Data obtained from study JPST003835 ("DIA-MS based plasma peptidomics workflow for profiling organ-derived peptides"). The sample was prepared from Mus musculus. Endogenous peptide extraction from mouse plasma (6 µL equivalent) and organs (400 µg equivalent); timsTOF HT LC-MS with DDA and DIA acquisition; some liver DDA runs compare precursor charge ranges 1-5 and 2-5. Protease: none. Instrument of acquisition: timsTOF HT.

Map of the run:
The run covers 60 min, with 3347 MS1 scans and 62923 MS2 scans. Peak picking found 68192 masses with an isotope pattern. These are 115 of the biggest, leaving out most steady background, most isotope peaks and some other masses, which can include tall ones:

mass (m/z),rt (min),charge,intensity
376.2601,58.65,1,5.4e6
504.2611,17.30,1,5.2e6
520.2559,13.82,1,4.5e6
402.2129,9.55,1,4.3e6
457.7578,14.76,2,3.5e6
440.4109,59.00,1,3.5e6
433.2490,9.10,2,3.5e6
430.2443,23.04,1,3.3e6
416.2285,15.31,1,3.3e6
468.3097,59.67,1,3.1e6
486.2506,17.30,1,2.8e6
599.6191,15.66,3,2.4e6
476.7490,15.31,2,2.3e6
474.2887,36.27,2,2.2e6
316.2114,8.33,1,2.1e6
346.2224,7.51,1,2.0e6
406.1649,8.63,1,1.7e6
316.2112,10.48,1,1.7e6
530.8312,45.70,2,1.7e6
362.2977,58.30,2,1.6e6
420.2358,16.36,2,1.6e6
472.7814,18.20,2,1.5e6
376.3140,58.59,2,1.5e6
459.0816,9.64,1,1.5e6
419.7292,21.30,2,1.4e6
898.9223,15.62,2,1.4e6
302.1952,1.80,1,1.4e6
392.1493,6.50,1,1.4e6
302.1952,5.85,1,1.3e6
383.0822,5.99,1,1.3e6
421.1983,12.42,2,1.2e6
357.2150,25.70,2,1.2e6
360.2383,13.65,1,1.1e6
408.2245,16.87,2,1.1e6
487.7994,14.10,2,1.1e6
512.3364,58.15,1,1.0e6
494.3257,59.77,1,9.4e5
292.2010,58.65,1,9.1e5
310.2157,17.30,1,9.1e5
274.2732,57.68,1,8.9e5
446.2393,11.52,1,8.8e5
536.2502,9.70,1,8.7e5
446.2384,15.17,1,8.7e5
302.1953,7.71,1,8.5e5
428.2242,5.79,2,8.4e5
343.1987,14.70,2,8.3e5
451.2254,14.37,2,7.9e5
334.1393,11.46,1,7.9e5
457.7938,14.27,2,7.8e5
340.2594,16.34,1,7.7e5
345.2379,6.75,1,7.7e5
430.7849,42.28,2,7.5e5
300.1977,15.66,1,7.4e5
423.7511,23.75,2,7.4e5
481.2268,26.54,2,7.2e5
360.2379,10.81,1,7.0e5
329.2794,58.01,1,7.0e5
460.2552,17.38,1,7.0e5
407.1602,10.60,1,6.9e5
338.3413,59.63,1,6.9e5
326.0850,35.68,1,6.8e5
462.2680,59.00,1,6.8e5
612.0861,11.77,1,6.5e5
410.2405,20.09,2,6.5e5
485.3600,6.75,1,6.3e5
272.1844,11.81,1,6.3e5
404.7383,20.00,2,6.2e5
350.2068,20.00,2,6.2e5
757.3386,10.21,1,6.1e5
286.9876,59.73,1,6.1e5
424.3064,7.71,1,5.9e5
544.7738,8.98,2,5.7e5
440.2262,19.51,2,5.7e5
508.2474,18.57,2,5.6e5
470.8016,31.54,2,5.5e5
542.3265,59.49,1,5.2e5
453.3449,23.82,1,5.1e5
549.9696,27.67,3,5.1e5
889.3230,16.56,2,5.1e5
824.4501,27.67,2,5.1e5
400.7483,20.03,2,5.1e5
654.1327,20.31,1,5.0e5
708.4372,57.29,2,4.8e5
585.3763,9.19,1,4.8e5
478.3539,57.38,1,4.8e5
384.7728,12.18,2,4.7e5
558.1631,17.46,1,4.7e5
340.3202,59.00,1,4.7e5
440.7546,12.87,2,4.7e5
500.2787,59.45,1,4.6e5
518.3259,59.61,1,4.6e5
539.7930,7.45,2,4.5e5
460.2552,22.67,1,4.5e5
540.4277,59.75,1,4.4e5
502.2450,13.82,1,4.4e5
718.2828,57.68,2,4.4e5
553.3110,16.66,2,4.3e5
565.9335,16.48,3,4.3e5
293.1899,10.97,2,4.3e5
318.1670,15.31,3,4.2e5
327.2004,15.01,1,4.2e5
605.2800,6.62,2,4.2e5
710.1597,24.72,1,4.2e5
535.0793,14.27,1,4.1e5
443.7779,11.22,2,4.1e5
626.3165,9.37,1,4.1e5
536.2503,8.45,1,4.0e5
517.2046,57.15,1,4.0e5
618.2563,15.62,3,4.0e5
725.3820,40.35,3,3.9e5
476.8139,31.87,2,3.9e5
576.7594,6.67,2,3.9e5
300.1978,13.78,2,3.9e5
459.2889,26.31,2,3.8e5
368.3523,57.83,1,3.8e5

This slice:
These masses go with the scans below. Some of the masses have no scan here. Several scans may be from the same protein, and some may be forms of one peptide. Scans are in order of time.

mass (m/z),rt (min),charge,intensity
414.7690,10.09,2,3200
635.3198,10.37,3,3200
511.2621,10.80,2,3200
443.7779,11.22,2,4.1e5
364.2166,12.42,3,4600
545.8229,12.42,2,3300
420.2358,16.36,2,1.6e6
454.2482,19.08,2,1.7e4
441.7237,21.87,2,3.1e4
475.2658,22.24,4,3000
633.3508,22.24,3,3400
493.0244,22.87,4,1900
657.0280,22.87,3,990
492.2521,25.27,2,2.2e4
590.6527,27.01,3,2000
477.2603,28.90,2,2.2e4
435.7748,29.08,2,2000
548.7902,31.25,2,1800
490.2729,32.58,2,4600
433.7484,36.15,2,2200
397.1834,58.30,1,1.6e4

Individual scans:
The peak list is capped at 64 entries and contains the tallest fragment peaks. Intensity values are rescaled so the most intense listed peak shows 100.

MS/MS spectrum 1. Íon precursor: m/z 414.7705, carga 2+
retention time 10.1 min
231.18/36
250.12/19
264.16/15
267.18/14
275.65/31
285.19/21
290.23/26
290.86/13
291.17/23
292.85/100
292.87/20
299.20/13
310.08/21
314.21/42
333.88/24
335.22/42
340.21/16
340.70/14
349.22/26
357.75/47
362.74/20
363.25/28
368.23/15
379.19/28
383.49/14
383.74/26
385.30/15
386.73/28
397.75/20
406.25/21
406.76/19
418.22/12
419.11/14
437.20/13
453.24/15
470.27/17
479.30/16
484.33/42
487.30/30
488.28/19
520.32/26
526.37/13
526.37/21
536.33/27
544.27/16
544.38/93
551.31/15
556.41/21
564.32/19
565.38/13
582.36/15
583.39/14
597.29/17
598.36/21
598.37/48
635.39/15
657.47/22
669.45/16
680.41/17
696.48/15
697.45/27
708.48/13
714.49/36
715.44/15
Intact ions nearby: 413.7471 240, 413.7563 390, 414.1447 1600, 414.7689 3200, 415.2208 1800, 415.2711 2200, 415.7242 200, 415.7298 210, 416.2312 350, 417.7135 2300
Peak identities: 544.38 [y5]; 657.47 [y6]; 714.49 [y7]; 357.75 [y7²⁺]; 470.27 [b5]; 598.36 [b6]; 697.45 [b7]; 349.22 [b7²⁺]; 453.24 [b5-NH3]; 291.17 [b6-NH3²⁺]; 680.41 [b7-NH3]; 340.21 [b7-H2O²⁺]; 340.70 [b7-NH3²⁺]; 406.25 [prec-NH3²⁺]
Sequence: NGLKGKVL 0.95

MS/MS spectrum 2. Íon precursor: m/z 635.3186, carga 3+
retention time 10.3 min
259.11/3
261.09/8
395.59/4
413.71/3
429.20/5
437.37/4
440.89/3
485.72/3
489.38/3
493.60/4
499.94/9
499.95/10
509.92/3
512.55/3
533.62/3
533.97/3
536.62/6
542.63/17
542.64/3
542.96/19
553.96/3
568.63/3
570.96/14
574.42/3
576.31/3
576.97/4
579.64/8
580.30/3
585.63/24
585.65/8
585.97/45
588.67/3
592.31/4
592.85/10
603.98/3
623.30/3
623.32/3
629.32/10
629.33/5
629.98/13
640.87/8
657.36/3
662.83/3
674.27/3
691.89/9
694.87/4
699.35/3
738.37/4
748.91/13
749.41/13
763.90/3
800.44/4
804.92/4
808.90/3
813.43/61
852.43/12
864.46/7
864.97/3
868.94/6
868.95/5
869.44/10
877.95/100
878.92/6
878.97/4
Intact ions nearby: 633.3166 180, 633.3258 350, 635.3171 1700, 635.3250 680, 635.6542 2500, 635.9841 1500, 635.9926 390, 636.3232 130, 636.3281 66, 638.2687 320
Peak identities: 738.37 [y12²⁺]; 852.43 [y14²⁺]; 429.20 [b4]; 640.87 [b11²⁺]; 748.91 [b13²⁺]; 813.43 [b14²⁺]; 877.95 [b15²⁺]; 261.09 [y2-H2O]; 804.92 [b14-NH3²⁺]; 868.95 [b15-H2O²⁺]; 869.44 [b15-NH3²⁺]; 629.32 [prec-H2O³⁺]; 749.41 [b13²⁺ 13C]
Sequence: AEEVKRLKTQPTDEEM 0.90

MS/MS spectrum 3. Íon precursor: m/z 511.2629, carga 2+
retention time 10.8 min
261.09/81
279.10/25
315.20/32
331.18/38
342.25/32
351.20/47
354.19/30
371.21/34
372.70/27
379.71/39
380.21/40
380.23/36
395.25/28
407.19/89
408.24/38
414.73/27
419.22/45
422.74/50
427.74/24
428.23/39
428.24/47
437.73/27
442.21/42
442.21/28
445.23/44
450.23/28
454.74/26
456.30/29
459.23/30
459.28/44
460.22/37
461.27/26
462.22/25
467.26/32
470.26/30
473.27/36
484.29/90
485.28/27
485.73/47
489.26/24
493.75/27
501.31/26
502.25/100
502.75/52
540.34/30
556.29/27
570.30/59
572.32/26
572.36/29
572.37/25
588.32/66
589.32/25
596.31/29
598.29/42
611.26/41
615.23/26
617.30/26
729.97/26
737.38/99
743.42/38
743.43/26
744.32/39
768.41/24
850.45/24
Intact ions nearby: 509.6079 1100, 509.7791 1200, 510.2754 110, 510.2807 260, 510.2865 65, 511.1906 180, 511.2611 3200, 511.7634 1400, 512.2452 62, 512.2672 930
Peak identities: 279.10 [y2]; 407.19 [y3]; 850.45 [y7]; 484.29 [b5]; 743.42 [b7]; 261.09 [y2-H2O]; 445.23 [y8-H2O²⁺]; 467.26 [b5-NH3]; 598.29 [b6-NH3]; 456.30 [a5]; 502.25 [prec-H2O²⁺]; 502.75 [prec-NH3²⁺]; 331.18 [int(KAM)]; 460.22 [int(AMKE)]
Sequence: NGLKAMKEM 0.98

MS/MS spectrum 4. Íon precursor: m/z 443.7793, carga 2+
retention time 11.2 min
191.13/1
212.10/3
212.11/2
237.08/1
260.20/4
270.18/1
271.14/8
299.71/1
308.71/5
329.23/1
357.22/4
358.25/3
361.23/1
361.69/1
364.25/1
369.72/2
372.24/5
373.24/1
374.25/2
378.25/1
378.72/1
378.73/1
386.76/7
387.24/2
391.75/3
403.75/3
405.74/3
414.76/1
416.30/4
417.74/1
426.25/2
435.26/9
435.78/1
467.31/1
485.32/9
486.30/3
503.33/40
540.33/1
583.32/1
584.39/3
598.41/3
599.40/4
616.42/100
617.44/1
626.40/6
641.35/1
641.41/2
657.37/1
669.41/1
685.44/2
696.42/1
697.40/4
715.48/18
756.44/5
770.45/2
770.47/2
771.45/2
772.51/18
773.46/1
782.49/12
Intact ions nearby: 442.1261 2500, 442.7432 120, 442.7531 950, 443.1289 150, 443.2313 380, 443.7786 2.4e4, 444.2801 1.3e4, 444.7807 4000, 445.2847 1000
Peak identities: 260.20 [y2]; 416.30 [y3]; 503.33 [y4]; 616.42 [y5]; 308.71 [y5²⁺]; 715.48 [y6]; 358.25 [y6²⁺]; 772.51 [y7]; 386.76 [y7²⁺]; 271.14 [b3]; 485.32 [y4-H2O]; 486.30 [y4-NH3]; 598.41 [y5-H2O]; 369.72 [b7-NH3²⁺]; 435.26 [prec-NH3²⁺]; 270.18 [int(GVL)]; 357.22 [int(LSR)]; 372.24 [int(SRK)]
Sequence: NGVLSRKL 0.99

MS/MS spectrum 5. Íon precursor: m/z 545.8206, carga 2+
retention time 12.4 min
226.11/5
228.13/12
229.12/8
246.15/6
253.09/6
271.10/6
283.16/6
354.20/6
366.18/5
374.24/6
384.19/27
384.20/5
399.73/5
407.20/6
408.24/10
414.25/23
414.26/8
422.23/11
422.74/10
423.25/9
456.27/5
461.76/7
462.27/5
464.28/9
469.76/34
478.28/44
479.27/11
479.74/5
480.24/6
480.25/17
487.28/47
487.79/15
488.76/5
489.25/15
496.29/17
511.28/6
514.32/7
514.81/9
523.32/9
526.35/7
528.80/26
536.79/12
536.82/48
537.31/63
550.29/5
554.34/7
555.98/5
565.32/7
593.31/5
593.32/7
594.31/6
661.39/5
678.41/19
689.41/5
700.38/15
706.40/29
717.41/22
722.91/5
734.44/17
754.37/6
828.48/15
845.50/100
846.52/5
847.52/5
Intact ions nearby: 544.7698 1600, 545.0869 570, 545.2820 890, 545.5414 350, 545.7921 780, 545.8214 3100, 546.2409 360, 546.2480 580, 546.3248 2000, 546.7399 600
Peak identities: 246.15 [y2]; 374.24 [y3]; 537.31 [y4]; 554.34 [b5]; 717.41 [b6]; 845.50 [b7]; 423.25 [b7²⁺]; 487.28 [b8²⁺]; 228.13 [y2-H2O]; 229.12 [y2-NH3]; 700.38 [b6-NH3]; 828.48 [b7-NH3]; 414.25 [b7-H2O²⁺]; 478.28 [b8-H2O²⁺]; 526.35 [a5]; 689.41 [a6]; 536.82 [prec-H2O²⁺]
Sequence: QGVRLYKQV 0.98

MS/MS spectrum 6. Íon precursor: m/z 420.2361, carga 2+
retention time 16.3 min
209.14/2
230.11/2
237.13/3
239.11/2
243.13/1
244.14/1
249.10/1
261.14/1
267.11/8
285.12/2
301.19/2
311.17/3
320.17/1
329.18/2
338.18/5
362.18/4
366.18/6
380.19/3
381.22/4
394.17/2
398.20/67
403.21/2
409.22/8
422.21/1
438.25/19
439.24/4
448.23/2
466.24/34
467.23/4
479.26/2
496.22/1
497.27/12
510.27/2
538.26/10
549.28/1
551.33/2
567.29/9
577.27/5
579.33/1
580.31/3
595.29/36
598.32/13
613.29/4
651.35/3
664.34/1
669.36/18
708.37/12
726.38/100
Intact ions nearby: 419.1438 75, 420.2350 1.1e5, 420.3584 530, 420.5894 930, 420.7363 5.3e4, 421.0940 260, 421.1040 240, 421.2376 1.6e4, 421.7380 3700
Peak identities: 261.14 [y2]; 398.20 [y3]; 497.27 [y4]; 598.32 [y5]; 669.36 [y6]; 726.38 [y7]; 579.33 [b6]; 708.37 [b7]; 243.13 [y2-H2O]; 380.19 [y3-H2O]; 479.26 [y4-H2O]; 580.31 [y5-H2O]; 651.35 [y6-H2O]; 551.33 [a6]; 239.11 [int(HE-CO)]; 249.10 [int(HE-H2O)]; 267.11 [int(HE)]; 320.17 [int(TVH-H2O)]; 338.18 [int(TVH)]; 366.18 [int(VHE)]; 409.22 [int(ATVH)]; 467.23 [int(TVHE)]
Sequence: IGATVHEL 0.99

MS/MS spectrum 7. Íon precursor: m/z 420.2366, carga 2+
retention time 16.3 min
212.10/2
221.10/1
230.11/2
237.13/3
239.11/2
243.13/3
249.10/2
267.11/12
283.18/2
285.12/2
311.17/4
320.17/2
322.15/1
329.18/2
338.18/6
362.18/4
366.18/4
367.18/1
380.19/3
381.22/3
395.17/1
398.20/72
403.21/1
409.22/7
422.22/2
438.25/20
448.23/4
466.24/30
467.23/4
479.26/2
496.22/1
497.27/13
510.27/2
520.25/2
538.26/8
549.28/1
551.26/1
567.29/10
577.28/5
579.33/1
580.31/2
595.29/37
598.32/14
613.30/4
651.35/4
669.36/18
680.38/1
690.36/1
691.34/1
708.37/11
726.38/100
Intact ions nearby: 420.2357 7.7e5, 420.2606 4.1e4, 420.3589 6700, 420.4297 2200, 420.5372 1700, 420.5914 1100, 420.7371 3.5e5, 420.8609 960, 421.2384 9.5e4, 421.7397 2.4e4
The same precursor as scan 6 and at about the same time. Recurring here: that scan's b6, b7, y3, y4, y5, y6 and y7.
Peak identities: 398.20 [y3]; 497.27 [y4]; 598.32 [y5]; 669.36 [y6]; 726.38 [y7]; 579.33 [b6]; 708.37 [b7]; 243.13 [y2-H2O]; 380.19 [y3-H2O]; 479.26 [y4-H2O]; 580.31 [y5-H2O]; 651.35 [y6-H2O]; 690.36 [b7-H2O]; 680.38 [a7]; 212.10 [int(GAT-H2O)]; 230.11 [int(GAT)]; 237.13 [int(VH)]; 239.11 [int(HE-CO)]; 267.11 [int(HE)]; 320.17 [int(TVH-H2O)]; 329.18 [int(GATV)]; 338.18 [int(TVH)]; 366.18 [int(VHE)]; 409.22 [int(ATVH)]; 467.23 [int(TVHE)]
Sequence: IGATVHEL 0.99

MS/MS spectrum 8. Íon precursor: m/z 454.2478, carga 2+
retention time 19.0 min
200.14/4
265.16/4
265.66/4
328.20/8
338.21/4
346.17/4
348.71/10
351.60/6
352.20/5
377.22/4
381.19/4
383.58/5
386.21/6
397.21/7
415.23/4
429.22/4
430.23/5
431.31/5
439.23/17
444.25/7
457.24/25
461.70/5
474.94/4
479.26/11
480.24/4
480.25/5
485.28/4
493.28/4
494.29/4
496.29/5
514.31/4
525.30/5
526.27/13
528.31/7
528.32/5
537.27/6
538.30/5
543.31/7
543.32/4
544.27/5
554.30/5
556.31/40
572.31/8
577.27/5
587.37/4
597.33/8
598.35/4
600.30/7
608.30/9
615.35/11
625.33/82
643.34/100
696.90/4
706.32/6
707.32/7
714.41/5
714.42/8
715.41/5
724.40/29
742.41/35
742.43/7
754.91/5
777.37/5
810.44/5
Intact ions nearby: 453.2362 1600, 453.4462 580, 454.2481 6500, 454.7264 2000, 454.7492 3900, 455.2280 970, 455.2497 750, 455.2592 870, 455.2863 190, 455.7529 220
Peak identities: 265.16 [y2]; 328.20 [b4]; 457.24 [b5]; 556.31 [b6]; 643.34 [b7]; 742.41 [b8]; 439.23 [b5-H2O]; 538.30 [b6-H2O]; 625.33 [b7-H2O]; 724.40 [b8-H2O]; 528.31 [a6]; 615.35 [a7]; 386.21 [int(GAKE)]
Sequence: AGAKEVSVF 0.99

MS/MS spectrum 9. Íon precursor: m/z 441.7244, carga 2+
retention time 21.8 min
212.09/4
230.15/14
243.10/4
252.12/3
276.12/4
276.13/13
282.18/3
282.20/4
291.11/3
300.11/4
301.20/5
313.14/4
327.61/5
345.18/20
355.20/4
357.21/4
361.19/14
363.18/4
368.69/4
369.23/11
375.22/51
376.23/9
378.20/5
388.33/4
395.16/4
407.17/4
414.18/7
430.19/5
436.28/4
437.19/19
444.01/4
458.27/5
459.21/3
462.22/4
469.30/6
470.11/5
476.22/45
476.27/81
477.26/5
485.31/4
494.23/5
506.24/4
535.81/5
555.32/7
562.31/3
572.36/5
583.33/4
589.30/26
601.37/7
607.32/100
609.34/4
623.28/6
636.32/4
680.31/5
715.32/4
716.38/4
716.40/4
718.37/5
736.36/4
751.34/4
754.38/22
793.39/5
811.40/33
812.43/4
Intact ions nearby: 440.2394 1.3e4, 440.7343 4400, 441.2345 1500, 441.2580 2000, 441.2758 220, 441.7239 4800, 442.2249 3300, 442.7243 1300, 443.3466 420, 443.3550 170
Peak identities: 375.22 [y3]; 476.27 [y4]; 607.32 [y5]; 754.38 [y6]; 811.40 [y7]; 276.13 [b3]; 636.32 [b6]; 751.34 [b7]; 357.21 [y3-H2O]; 458.27 [y4-H2O]; 589.30 [y5-H2O]; 736.36 [y6-H2O]; 368.69 [y6-H2O²⁺]; 793.39 [y7-H2O]; 345.18 [int(TKD)]; 361.19 [int(MTK)]; 437.19 [int(GFMT)]; 476.22 [int(MTKD)]
Sequence: AGFMTKDL 0.99

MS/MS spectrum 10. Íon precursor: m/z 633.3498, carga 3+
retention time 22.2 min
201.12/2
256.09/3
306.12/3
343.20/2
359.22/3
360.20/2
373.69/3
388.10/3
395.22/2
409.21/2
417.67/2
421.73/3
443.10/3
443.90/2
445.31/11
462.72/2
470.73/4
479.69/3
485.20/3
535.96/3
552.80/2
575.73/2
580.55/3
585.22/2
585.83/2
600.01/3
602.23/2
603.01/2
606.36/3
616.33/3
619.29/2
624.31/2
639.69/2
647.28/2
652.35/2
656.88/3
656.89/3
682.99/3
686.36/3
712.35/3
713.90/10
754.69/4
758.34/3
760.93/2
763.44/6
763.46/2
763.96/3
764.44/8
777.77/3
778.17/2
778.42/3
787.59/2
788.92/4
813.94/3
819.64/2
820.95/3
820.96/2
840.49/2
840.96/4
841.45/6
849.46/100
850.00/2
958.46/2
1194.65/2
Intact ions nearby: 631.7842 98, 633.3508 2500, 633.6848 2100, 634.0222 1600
Peak identities: 445.31 [y4]; 606.36 [y11²⁺]; 656.88 [y12²⁺]; 713.90 [y13²⁺]; 763.44 [y14²⁺]; 820.95 [y15²⁺]; 849.46 [y16²⁺]; 201.12 [b2]; 958.46 [b9]; 840.96 [y16-NH3²⁺]; 841.45 [y16-NH3²⁺ 13C]
Sequence: TVGDVNTDRPGLLDLKGK 0.90

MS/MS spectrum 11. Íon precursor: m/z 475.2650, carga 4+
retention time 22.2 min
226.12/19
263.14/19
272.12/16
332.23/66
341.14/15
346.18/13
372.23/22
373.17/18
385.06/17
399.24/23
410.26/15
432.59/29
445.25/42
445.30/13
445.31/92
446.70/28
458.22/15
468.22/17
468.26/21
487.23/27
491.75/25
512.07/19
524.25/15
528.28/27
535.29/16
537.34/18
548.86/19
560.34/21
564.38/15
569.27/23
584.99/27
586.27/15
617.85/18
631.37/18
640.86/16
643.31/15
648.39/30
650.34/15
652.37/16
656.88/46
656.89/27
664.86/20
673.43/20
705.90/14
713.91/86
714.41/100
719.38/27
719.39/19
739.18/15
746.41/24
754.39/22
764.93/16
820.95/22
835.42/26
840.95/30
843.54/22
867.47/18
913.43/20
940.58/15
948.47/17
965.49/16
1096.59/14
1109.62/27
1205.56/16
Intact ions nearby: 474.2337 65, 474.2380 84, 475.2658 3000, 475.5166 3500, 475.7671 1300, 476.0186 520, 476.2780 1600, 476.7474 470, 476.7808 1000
Same neutral mass as scan 10, at another charge and at about the same time. Shared peaks include scan 10's y4, y12²⁺, y13²⁺ and y15²⁺.
Peak identities: 332.23 [y3]; 445.31 [y4]; 560.34 [y5]; 673.43 [y6]; 843.54 [y8]; 940.58 [y9]; 656.88 [y12²⁺]; 713.91 [y13²⁺]; 820.95 [y15²⁺]; 373.17 [b4]; 586.27 [b6]; 840.95 [y16-NH3²⁺]; 867.47 [b17-H2O²⁺]; 487.23 [int(NTDR)]; 714.41 [y13²⁺ 13C]
Sequence: TVGDVNTDRPGLLDLKGK 0.99

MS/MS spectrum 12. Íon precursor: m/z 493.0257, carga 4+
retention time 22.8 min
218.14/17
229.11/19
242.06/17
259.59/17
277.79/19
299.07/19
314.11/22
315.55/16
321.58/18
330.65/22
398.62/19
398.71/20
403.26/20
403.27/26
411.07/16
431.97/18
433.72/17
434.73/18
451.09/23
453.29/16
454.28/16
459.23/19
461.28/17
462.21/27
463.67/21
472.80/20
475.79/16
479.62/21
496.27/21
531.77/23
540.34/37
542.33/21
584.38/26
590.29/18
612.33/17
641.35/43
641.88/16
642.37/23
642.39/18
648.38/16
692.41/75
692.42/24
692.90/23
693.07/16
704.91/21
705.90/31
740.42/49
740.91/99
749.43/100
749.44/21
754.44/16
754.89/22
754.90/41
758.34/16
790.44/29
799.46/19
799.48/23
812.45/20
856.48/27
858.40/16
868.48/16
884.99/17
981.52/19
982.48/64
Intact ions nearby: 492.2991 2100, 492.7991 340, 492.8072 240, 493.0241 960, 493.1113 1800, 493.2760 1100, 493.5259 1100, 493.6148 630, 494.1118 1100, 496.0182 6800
Against scan 11, the neutral mass is about 71.04 Da heavier. Shifted by that mass, divided by the ion's charge: scan 11's y3 to 403.27 (y4 here), y12²⁺ to 692.41 (y13²⁺ here), y13²⁺ to 749.43 (y14²⁺ here), y15²⁺ to 856.48 (y16²⁺ here).
Peak identities: 403.27 [y4]; 641.88 [y12²⁺]; 692.41 [y13²⁺]; 749.43 [y14²⁺]; 856.48 [y16²⁺]; 884.99 [y17²⁺]; 740.42 [y14-H2O²⁺]; 740.91 [y14-NH3²⁺]; 790.44 [y15-NH3²⁺]; 642.37 [y12²⁺ 13C]
Sequence: TVGDVNTDRPGLLDLKGKA 0.90

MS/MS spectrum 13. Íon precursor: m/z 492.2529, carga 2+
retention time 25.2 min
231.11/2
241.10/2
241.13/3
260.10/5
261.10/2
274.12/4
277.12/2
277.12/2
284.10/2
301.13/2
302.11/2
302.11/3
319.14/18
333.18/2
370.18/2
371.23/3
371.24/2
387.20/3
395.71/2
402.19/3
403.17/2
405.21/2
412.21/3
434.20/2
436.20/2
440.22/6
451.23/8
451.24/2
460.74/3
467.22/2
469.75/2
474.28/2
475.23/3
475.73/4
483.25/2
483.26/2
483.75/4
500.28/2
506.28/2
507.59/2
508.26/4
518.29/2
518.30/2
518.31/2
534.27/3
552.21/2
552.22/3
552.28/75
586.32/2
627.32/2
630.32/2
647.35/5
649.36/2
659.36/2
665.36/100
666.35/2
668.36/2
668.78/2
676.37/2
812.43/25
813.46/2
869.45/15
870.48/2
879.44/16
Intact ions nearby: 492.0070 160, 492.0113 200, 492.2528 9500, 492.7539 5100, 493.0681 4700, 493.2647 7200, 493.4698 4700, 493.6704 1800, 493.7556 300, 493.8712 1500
Peak identities: 451.23 [y3]; 552.28 [y4]; 665.36 [y5]; 333.18 [y5²⁺]; 812.43 [y6]; 869.45 [y7]; 319.14 [b3]; 277.12 [y2-H2O]; 434.20 [y3-NH3]; 534.27 [y4-H2O]; 647.35 [y5-H2O]; 301.13 [b3-H2O]; 302.11 [b3-NH3]; 483.25 [prec-H2O²⁺]; 371.24 [int(ITR)]; 387.20 [int(TRE)]; 500.28 [int(ITRE)]; 518.31 [int(FITR)]
Sequence: NGFITREF 0.99

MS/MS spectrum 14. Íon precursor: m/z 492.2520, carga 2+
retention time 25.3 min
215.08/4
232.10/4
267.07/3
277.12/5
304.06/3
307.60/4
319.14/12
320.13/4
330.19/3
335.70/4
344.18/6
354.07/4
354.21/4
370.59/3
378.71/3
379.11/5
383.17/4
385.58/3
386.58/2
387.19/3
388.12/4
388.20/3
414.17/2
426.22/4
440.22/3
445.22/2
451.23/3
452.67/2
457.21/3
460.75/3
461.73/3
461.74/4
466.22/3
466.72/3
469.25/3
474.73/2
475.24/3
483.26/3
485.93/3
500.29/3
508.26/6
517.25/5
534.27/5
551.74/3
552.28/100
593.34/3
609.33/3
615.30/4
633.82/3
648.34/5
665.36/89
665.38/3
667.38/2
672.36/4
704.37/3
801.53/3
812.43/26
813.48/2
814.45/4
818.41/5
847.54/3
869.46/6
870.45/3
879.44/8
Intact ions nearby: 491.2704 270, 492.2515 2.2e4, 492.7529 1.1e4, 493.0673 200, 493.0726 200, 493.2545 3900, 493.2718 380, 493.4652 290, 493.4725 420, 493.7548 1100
The same precursor as scan 13 and at about the same time. Shared peaks include that scan's b3, y3, y4, y5, y6 and y7.
Peak identities: 451.23 [y3]; 552.28 [y4]; 665.36 [y5]; 812.43 [y6]; 869.46 [y7]; 319.14 [b3]; 818.41 [b7]; 277.12 [y2-H2O]; 534.27 [y4-H2O]; 648.34 [y5-NH3]; 426.22 [y7-H2O²⁺]; 672.36 [b6-NH3]; 500.29 [int(ITRE)]
Sequence: NGFITREF 0.99

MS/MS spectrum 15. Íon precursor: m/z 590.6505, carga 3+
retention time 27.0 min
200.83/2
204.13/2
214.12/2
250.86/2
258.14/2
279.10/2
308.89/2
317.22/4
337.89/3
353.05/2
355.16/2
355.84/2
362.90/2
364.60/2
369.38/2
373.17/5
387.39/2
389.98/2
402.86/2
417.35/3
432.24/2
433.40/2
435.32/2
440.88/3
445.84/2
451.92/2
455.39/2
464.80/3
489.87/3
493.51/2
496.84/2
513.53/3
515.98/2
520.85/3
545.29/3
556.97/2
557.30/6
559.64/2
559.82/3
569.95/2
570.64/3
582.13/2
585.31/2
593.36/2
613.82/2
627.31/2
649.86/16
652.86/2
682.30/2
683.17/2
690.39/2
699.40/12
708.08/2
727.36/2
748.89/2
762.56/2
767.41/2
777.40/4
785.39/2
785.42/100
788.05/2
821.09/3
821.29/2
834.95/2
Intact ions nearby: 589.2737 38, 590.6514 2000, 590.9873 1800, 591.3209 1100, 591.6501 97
Against scan 10, the neutral mass is about 128.10 Da lighter. Shifted by that mass, divided by the ion's charge: that scan's y4 to 317.22 (y3 here), y13²⁺ to 649.86 (y12²⁺ here), y14²⁺ to 699.40 (y13²⁺ here), y16²⁺ to 785.42 (y15²⁺ here).
Peak identities: 204.13 [y2]; 317.22 [y3]; 432.24 [y4]; 649.86 [y12²⁺]; 699.40 [y13²⁺]; 785.42 [y15²⁺]; 834.95 [y16²⁺]; 556.97 [y16³⁺]; 258.14 [b3]; 373.17 [b4]; 727.36 [b14²⁺]; 690.39 [y13-H2O²⁺]; 355.16 [b4-H2O]
Sequence: TVGDVNTDRPGLLDLKG 0.99

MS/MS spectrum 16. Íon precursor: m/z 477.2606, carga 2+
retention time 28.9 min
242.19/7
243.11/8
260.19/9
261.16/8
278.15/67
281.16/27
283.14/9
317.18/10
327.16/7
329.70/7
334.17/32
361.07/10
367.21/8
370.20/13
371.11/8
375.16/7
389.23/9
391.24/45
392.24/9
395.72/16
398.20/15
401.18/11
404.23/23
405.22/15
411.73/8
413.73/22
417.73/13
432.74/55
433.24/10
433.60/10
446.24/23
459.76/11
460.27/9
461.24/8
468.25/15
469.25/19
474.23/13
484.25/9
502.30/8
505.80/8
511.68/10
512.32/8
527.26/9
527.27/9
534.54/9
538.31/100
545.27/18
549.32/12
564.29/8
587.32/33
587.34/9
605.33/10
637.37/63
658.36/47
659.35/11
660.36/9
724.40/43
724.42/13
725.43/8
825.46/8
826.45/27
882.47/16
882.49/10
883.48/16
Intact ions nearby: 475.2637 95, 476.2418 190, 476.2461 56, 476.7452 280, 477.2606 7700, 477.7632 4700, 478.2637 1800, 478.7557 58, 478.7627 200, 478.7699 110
Peak identities: 278.15 [y2]; 391.24 [y3]; 538.31 [y4]; 637.37 [y5]; 724.40 [y6]; 825.46 [y7]; 882.47 [y8]; 404.23 [y7-H2O²⁺]; 432.74 [y8-H2O²⁺]; 398.20 [b5-H2O]; 545.27 [b6-H2O]; 658.36 [b7-H2O]; 468.25 [prec-H2O²⁺]; 242.19 [int(LK)]; 334.17 [int(SVF)]; 883.48 [y8 13C]
Sequence: AGTSVFLKM 0.99

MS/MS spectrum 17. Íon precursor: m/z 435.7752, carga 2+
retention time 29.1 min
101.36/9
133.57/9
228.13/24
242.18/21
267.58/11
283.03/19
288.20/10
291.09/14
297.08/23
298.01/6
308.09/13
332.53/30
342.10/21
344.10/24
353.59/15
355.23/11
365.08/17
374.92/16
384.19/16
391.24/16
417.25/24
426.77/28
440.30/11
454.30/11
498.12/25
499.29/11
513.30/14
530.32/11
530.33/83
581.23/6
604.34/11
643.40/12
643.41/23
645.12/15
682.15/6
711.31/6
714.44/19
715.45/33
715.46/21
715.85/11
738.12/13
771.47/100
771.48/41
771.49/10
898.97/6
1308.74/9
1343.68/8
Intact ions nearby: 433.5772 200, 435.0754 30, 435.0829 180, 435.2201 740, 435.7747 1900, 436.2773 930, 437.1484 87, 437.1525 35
Peak identities: 288.20 [y2]; 417.25 [y3]; 530.33 [y4]; 643.41 [y5]; 714.44 [y6]; 771.47 [y7]; 228.13 [b3]; 454.30 [b5]; 513.30 [y4-NH3]; 426.77 [prec-H2O²⁺]; 355.23 [int(GALL)]
Sequence: VGALLERL 0.98

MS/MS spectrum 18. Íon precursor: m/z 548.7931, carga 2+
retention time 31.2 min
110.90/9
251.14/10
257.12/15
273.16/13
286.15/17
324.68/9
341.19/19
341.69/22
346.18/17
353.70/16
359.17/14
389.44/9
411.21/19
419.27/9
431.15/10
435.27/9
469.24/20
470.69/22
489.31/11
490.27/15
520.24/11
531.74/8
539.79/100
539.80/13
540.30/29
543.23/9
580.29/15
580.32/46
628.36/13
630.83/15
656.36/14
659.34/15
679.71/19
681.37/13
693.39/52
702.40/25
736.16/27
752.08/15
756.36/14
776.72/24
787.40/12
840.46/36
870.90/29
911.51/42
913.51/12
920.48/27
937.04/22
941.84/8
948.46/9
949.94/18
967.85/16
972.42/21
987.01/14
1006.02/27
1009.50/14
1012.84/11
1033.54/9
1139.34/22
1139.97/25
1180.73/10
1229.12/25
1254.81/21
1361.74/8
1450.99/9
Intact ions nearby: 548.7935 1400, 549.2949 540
Peak identities: 580.32 [y4]; 693.39 [y5]; 840.46 [y6]; 911.51 [y7]; 257.12 [b3]; 656.36 [b6-NH3]; 948.46 [b8-NH3]; 539.79 [prec-H2O²⁺]
Sequence: QGAFLREYL 0.95

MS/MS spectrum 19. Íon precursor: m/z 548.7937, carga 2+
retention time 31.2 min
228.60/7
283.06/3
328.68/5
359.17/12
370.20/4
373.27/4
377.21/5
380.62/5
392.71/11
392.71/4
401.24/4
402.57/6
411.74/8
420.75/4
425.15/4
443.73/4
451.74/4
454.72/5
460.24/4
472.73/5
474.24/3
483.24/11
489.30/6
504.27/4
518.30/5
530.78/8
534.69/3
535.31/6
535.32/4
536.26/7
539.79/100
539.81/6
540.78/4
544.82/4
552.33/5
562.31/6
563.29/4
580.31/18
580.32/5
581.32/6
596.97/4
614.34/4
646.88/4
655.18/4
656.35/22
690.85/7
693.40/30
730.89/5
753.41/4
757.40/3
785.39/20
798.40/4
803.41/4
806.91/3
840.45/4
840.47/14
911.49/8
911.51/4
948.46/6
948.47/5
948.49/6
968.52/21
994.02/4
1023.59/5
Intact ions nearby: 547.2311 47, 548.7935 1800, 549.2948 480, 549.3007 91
Same precursor as scan 18 and at about the same time. Recurring here: that scan's y4, y5, y6 and y7.
Peak identities: 580.31 [y4]; 693.40 [y5]; 840.47 [y6]; 911.49 [y7]; 968.52 [y8]; 483.24 [b8²⁺]; 656.35 [b6-NH3]; 328.68 [b6-NH3²⁺]; 785.39 [b7-NH3]; 392.71 [b7-H2O²⁺]; 948.46 [b8-NH3]; 474.24 [b8-H2O²⁺]; 539.79 [prec-H2O²⁺]
Sequence: QGAFLREYL 0.99

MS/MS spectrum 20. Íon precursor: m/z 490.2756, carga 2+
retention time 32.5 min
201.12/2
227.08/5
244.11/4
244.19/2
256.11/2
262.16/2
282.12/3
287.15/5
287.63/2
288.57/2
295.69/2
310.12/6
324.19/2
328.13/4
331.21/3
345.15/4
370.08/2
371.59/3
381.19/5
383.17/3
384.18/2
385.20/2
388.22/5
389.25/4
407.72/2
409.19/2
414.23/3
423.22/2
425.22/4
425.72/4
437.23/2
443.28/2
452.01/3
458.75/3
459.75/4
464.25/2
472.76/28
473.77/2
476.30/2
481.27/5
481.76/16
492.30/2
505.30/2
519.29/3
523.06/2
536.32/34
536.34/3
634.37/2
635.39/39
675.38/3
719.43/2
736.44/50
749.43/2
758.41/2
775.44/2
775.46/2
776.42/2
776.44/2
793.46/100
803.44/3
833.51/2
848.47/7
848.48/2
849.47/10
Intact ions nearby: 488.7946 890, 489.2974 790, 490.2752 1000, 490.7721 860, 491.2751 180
Peak identities: 389.25 [y3]; 536.32 [y4]; 635.39 [y5]; 736.44 [y6]; 793.46 [y7]; 244.11 [b2]; 345.15 [b3]; 519.29 [y4-NH3]; 775.44 [y7-H2O]; 776.42 [y7-NH3]; 388.22 [y7-H2O²⁺]; 481.27 [prec-H2O²⁺]; 481.76 [prec-NH3²⁺]; 201.12 [int(TV)]
Sequence: WGTVFRTL 0.99

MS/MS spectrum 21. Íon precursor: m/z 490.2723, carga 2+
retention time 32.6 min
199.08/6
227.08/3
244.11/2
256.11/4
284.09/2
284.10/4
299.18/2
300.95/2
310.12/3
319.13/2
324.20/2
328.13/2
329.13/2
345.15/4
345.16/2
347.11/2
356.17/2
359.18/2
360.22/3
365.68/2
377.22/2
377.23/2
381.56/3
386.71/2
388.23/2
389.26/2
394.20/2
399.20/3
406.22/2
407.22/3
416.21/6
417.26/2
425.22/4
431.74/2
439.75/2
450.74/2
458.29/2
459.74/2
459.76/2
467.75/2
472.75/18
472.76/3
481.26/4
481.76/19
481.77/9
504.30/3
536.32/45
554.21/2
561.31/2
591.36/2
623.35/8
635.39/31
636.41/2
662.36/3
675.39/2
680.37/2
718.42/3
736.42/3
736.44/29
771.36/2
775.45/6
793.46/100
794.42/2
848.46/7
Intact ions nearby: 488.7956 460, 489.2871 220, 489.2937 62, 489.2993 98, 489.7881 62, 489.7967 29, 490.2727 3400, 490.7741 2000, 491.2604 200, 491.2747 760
The same precursor as scan 20 and at about the same time. The peaks in common include scan 20's b2, b3, y4, y5, y6 and y7.
Peak identities: 536.32 [y4]; 635.39 [y5]; 736.44 [y6]; 793.46 [y7]; 244.11 [b2]; 345.15 [b3]; 848.46 [b7]; 718.42 [y6-H2O]; 775.45 [y7-H2O]; 388.23 [y7-H2O²⁺]; 365.68 [b6-NH3²⁺]; 416.21 [b7-NH3²⁺]; 481.26 [prec-H2O²⁺]; 481.76 [prec-NH3²⁺]
Sequence: WGTVFRTL 0.99

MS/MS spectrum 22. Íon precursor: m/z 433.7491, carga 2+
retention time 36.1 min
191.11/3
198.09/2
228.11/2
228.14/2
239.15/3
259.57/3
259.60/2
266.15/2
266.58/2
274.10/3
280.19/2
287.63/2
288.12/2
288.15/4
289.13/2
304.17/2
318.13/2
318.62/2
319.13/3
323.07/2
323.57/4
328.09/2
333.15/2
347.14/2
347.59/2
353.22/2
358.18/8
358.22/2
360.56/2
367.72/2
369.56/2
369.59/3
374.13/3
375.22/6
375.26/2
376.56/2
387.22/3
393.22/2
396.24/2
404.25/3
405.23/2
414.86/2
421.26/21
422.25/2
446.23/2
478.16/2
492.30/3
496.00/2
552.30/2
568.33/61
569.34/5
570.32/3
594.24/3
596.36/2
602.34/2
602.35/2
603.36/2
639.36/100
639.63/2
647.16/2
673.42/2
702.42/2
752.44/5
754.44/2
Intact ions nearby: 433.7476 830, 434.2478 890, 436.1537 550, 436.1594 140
Peak identities: 421.26 [y3]; 568.33 [y4]; 639.36 [y5]; 752.44 [y6]; 405.23 [y7²⁺]; 228.14 [b3]; 446.23 [b5]; 602.34 [b6]; 304.17 [int(FR)]
Sequence: GGLAFRVF 0.99

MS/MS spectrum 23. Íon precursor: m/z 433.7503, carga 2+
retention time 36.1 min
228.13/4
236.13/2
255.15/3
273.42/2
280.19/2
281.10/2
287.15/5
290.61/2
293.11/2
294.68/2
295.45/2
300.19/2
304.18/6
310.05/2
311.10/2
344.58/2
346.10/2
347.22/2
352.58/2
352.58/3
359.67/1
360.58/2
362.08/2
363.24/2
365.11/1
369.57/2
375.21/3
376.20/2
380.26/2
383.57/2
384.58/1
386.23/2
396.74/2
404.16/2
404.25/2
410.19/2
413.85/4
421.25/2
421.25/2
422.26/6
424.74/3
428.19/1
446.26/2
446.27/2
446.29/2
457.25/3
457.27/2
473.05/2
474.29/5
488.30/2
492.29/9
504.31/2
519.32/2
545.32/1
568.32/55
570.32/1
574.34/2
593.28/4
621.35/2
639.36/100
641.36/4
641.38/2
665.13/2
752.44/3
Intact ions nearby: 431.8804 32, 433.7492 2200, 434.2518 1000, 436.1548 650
The same precursor as scan 22 and at about the same time. Shared peaks include that scan's b3, y3, y4, y5 and y6.
Peak identities: 421.25 [y3]; 568.32 [y4]; 639.36 [y5]; 752.44 [y6]; 228.13 [b3]; 424.74 [prec-H2O²⁺]; 304.18 [int(FR)]; 375.21 [int(AFR)]; 488.30 [int(LAFR)]
Sequence: GGLAFRVF 0.95

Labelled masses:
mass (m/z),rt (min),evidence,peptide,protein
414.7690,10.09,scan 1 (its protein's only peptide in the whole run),NGLKGKVL,Gpt (rests on one peptide)
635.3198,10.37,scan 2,AEEVKRLKTQPTDEEM,Dbi
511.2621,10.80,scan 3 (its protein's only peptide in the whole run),NGLKAMKEM,Cyp2d9 (rests on one peptide)
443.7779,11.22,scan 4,NGVLSRKL,Pah
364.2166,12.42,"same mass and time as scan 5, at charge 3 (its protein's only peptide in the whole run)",QGVRLYKQV,Gga2 (rests on one peptide)
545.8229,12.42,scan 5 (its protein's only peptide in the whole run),QGVRLYKQV,Gga2 (rests on one peptide)
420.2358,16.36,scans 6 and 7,IGATVHEL,Pah
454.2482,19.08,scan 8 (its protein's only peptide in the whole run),AGAKEVSVF,Hmgcl (rests on one peptide)
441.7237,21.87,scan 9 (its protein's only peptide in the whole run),AGFMTKDL,Idh1 (rests on one peptide)
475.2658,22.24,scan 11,TVGDVNTDRPGLLDLKGK,Dbi
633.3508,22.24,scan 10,TVGDVNTDRPGLLDLKGK,Dbi
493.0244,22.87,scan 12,TVGDVNTDRPGLLDLKGKA,Dbi
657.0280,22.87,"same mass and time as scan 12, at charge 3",TVGDVNTDRPGLLDLKGKA,Dbi
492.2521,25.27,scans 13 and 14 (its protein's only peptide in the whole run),NGFITREF,Ppara (rests on one peptide)
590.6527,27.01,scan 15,TVGDVNTDRPGLLDLKG,Dbi
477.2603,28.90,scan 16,AGTSVFLKM,Sds
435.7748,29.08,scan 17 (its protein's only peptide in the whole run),VGALLERL,Dnaaf5 (rests on one peptide)
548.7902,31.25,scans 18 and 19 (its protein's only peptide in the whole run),QGAFLREYL,Trappc8 (rests on one peptide)
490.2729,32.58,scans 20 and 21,WGTVFRTL,Pah
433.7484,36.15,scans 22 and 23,GGLAFRVF,Pah
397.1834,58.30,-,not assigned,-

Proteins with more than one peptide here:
- Scans 2, 10, 11, 12 and 15: 4 peptides of Acyl-CoA-binding protein (Dbi, P31786). These scans cover residues 10-25 and 36-54 of its 87 residues.
- Scans 4, 6, 7, 20, 21, 22 and 23: 4 peptides of Phenylalanine-4-hydroxylase (Pah, P16331). These scans cover residues 8-15, 102-109, 187-194 and 256-263 of its 453 residues.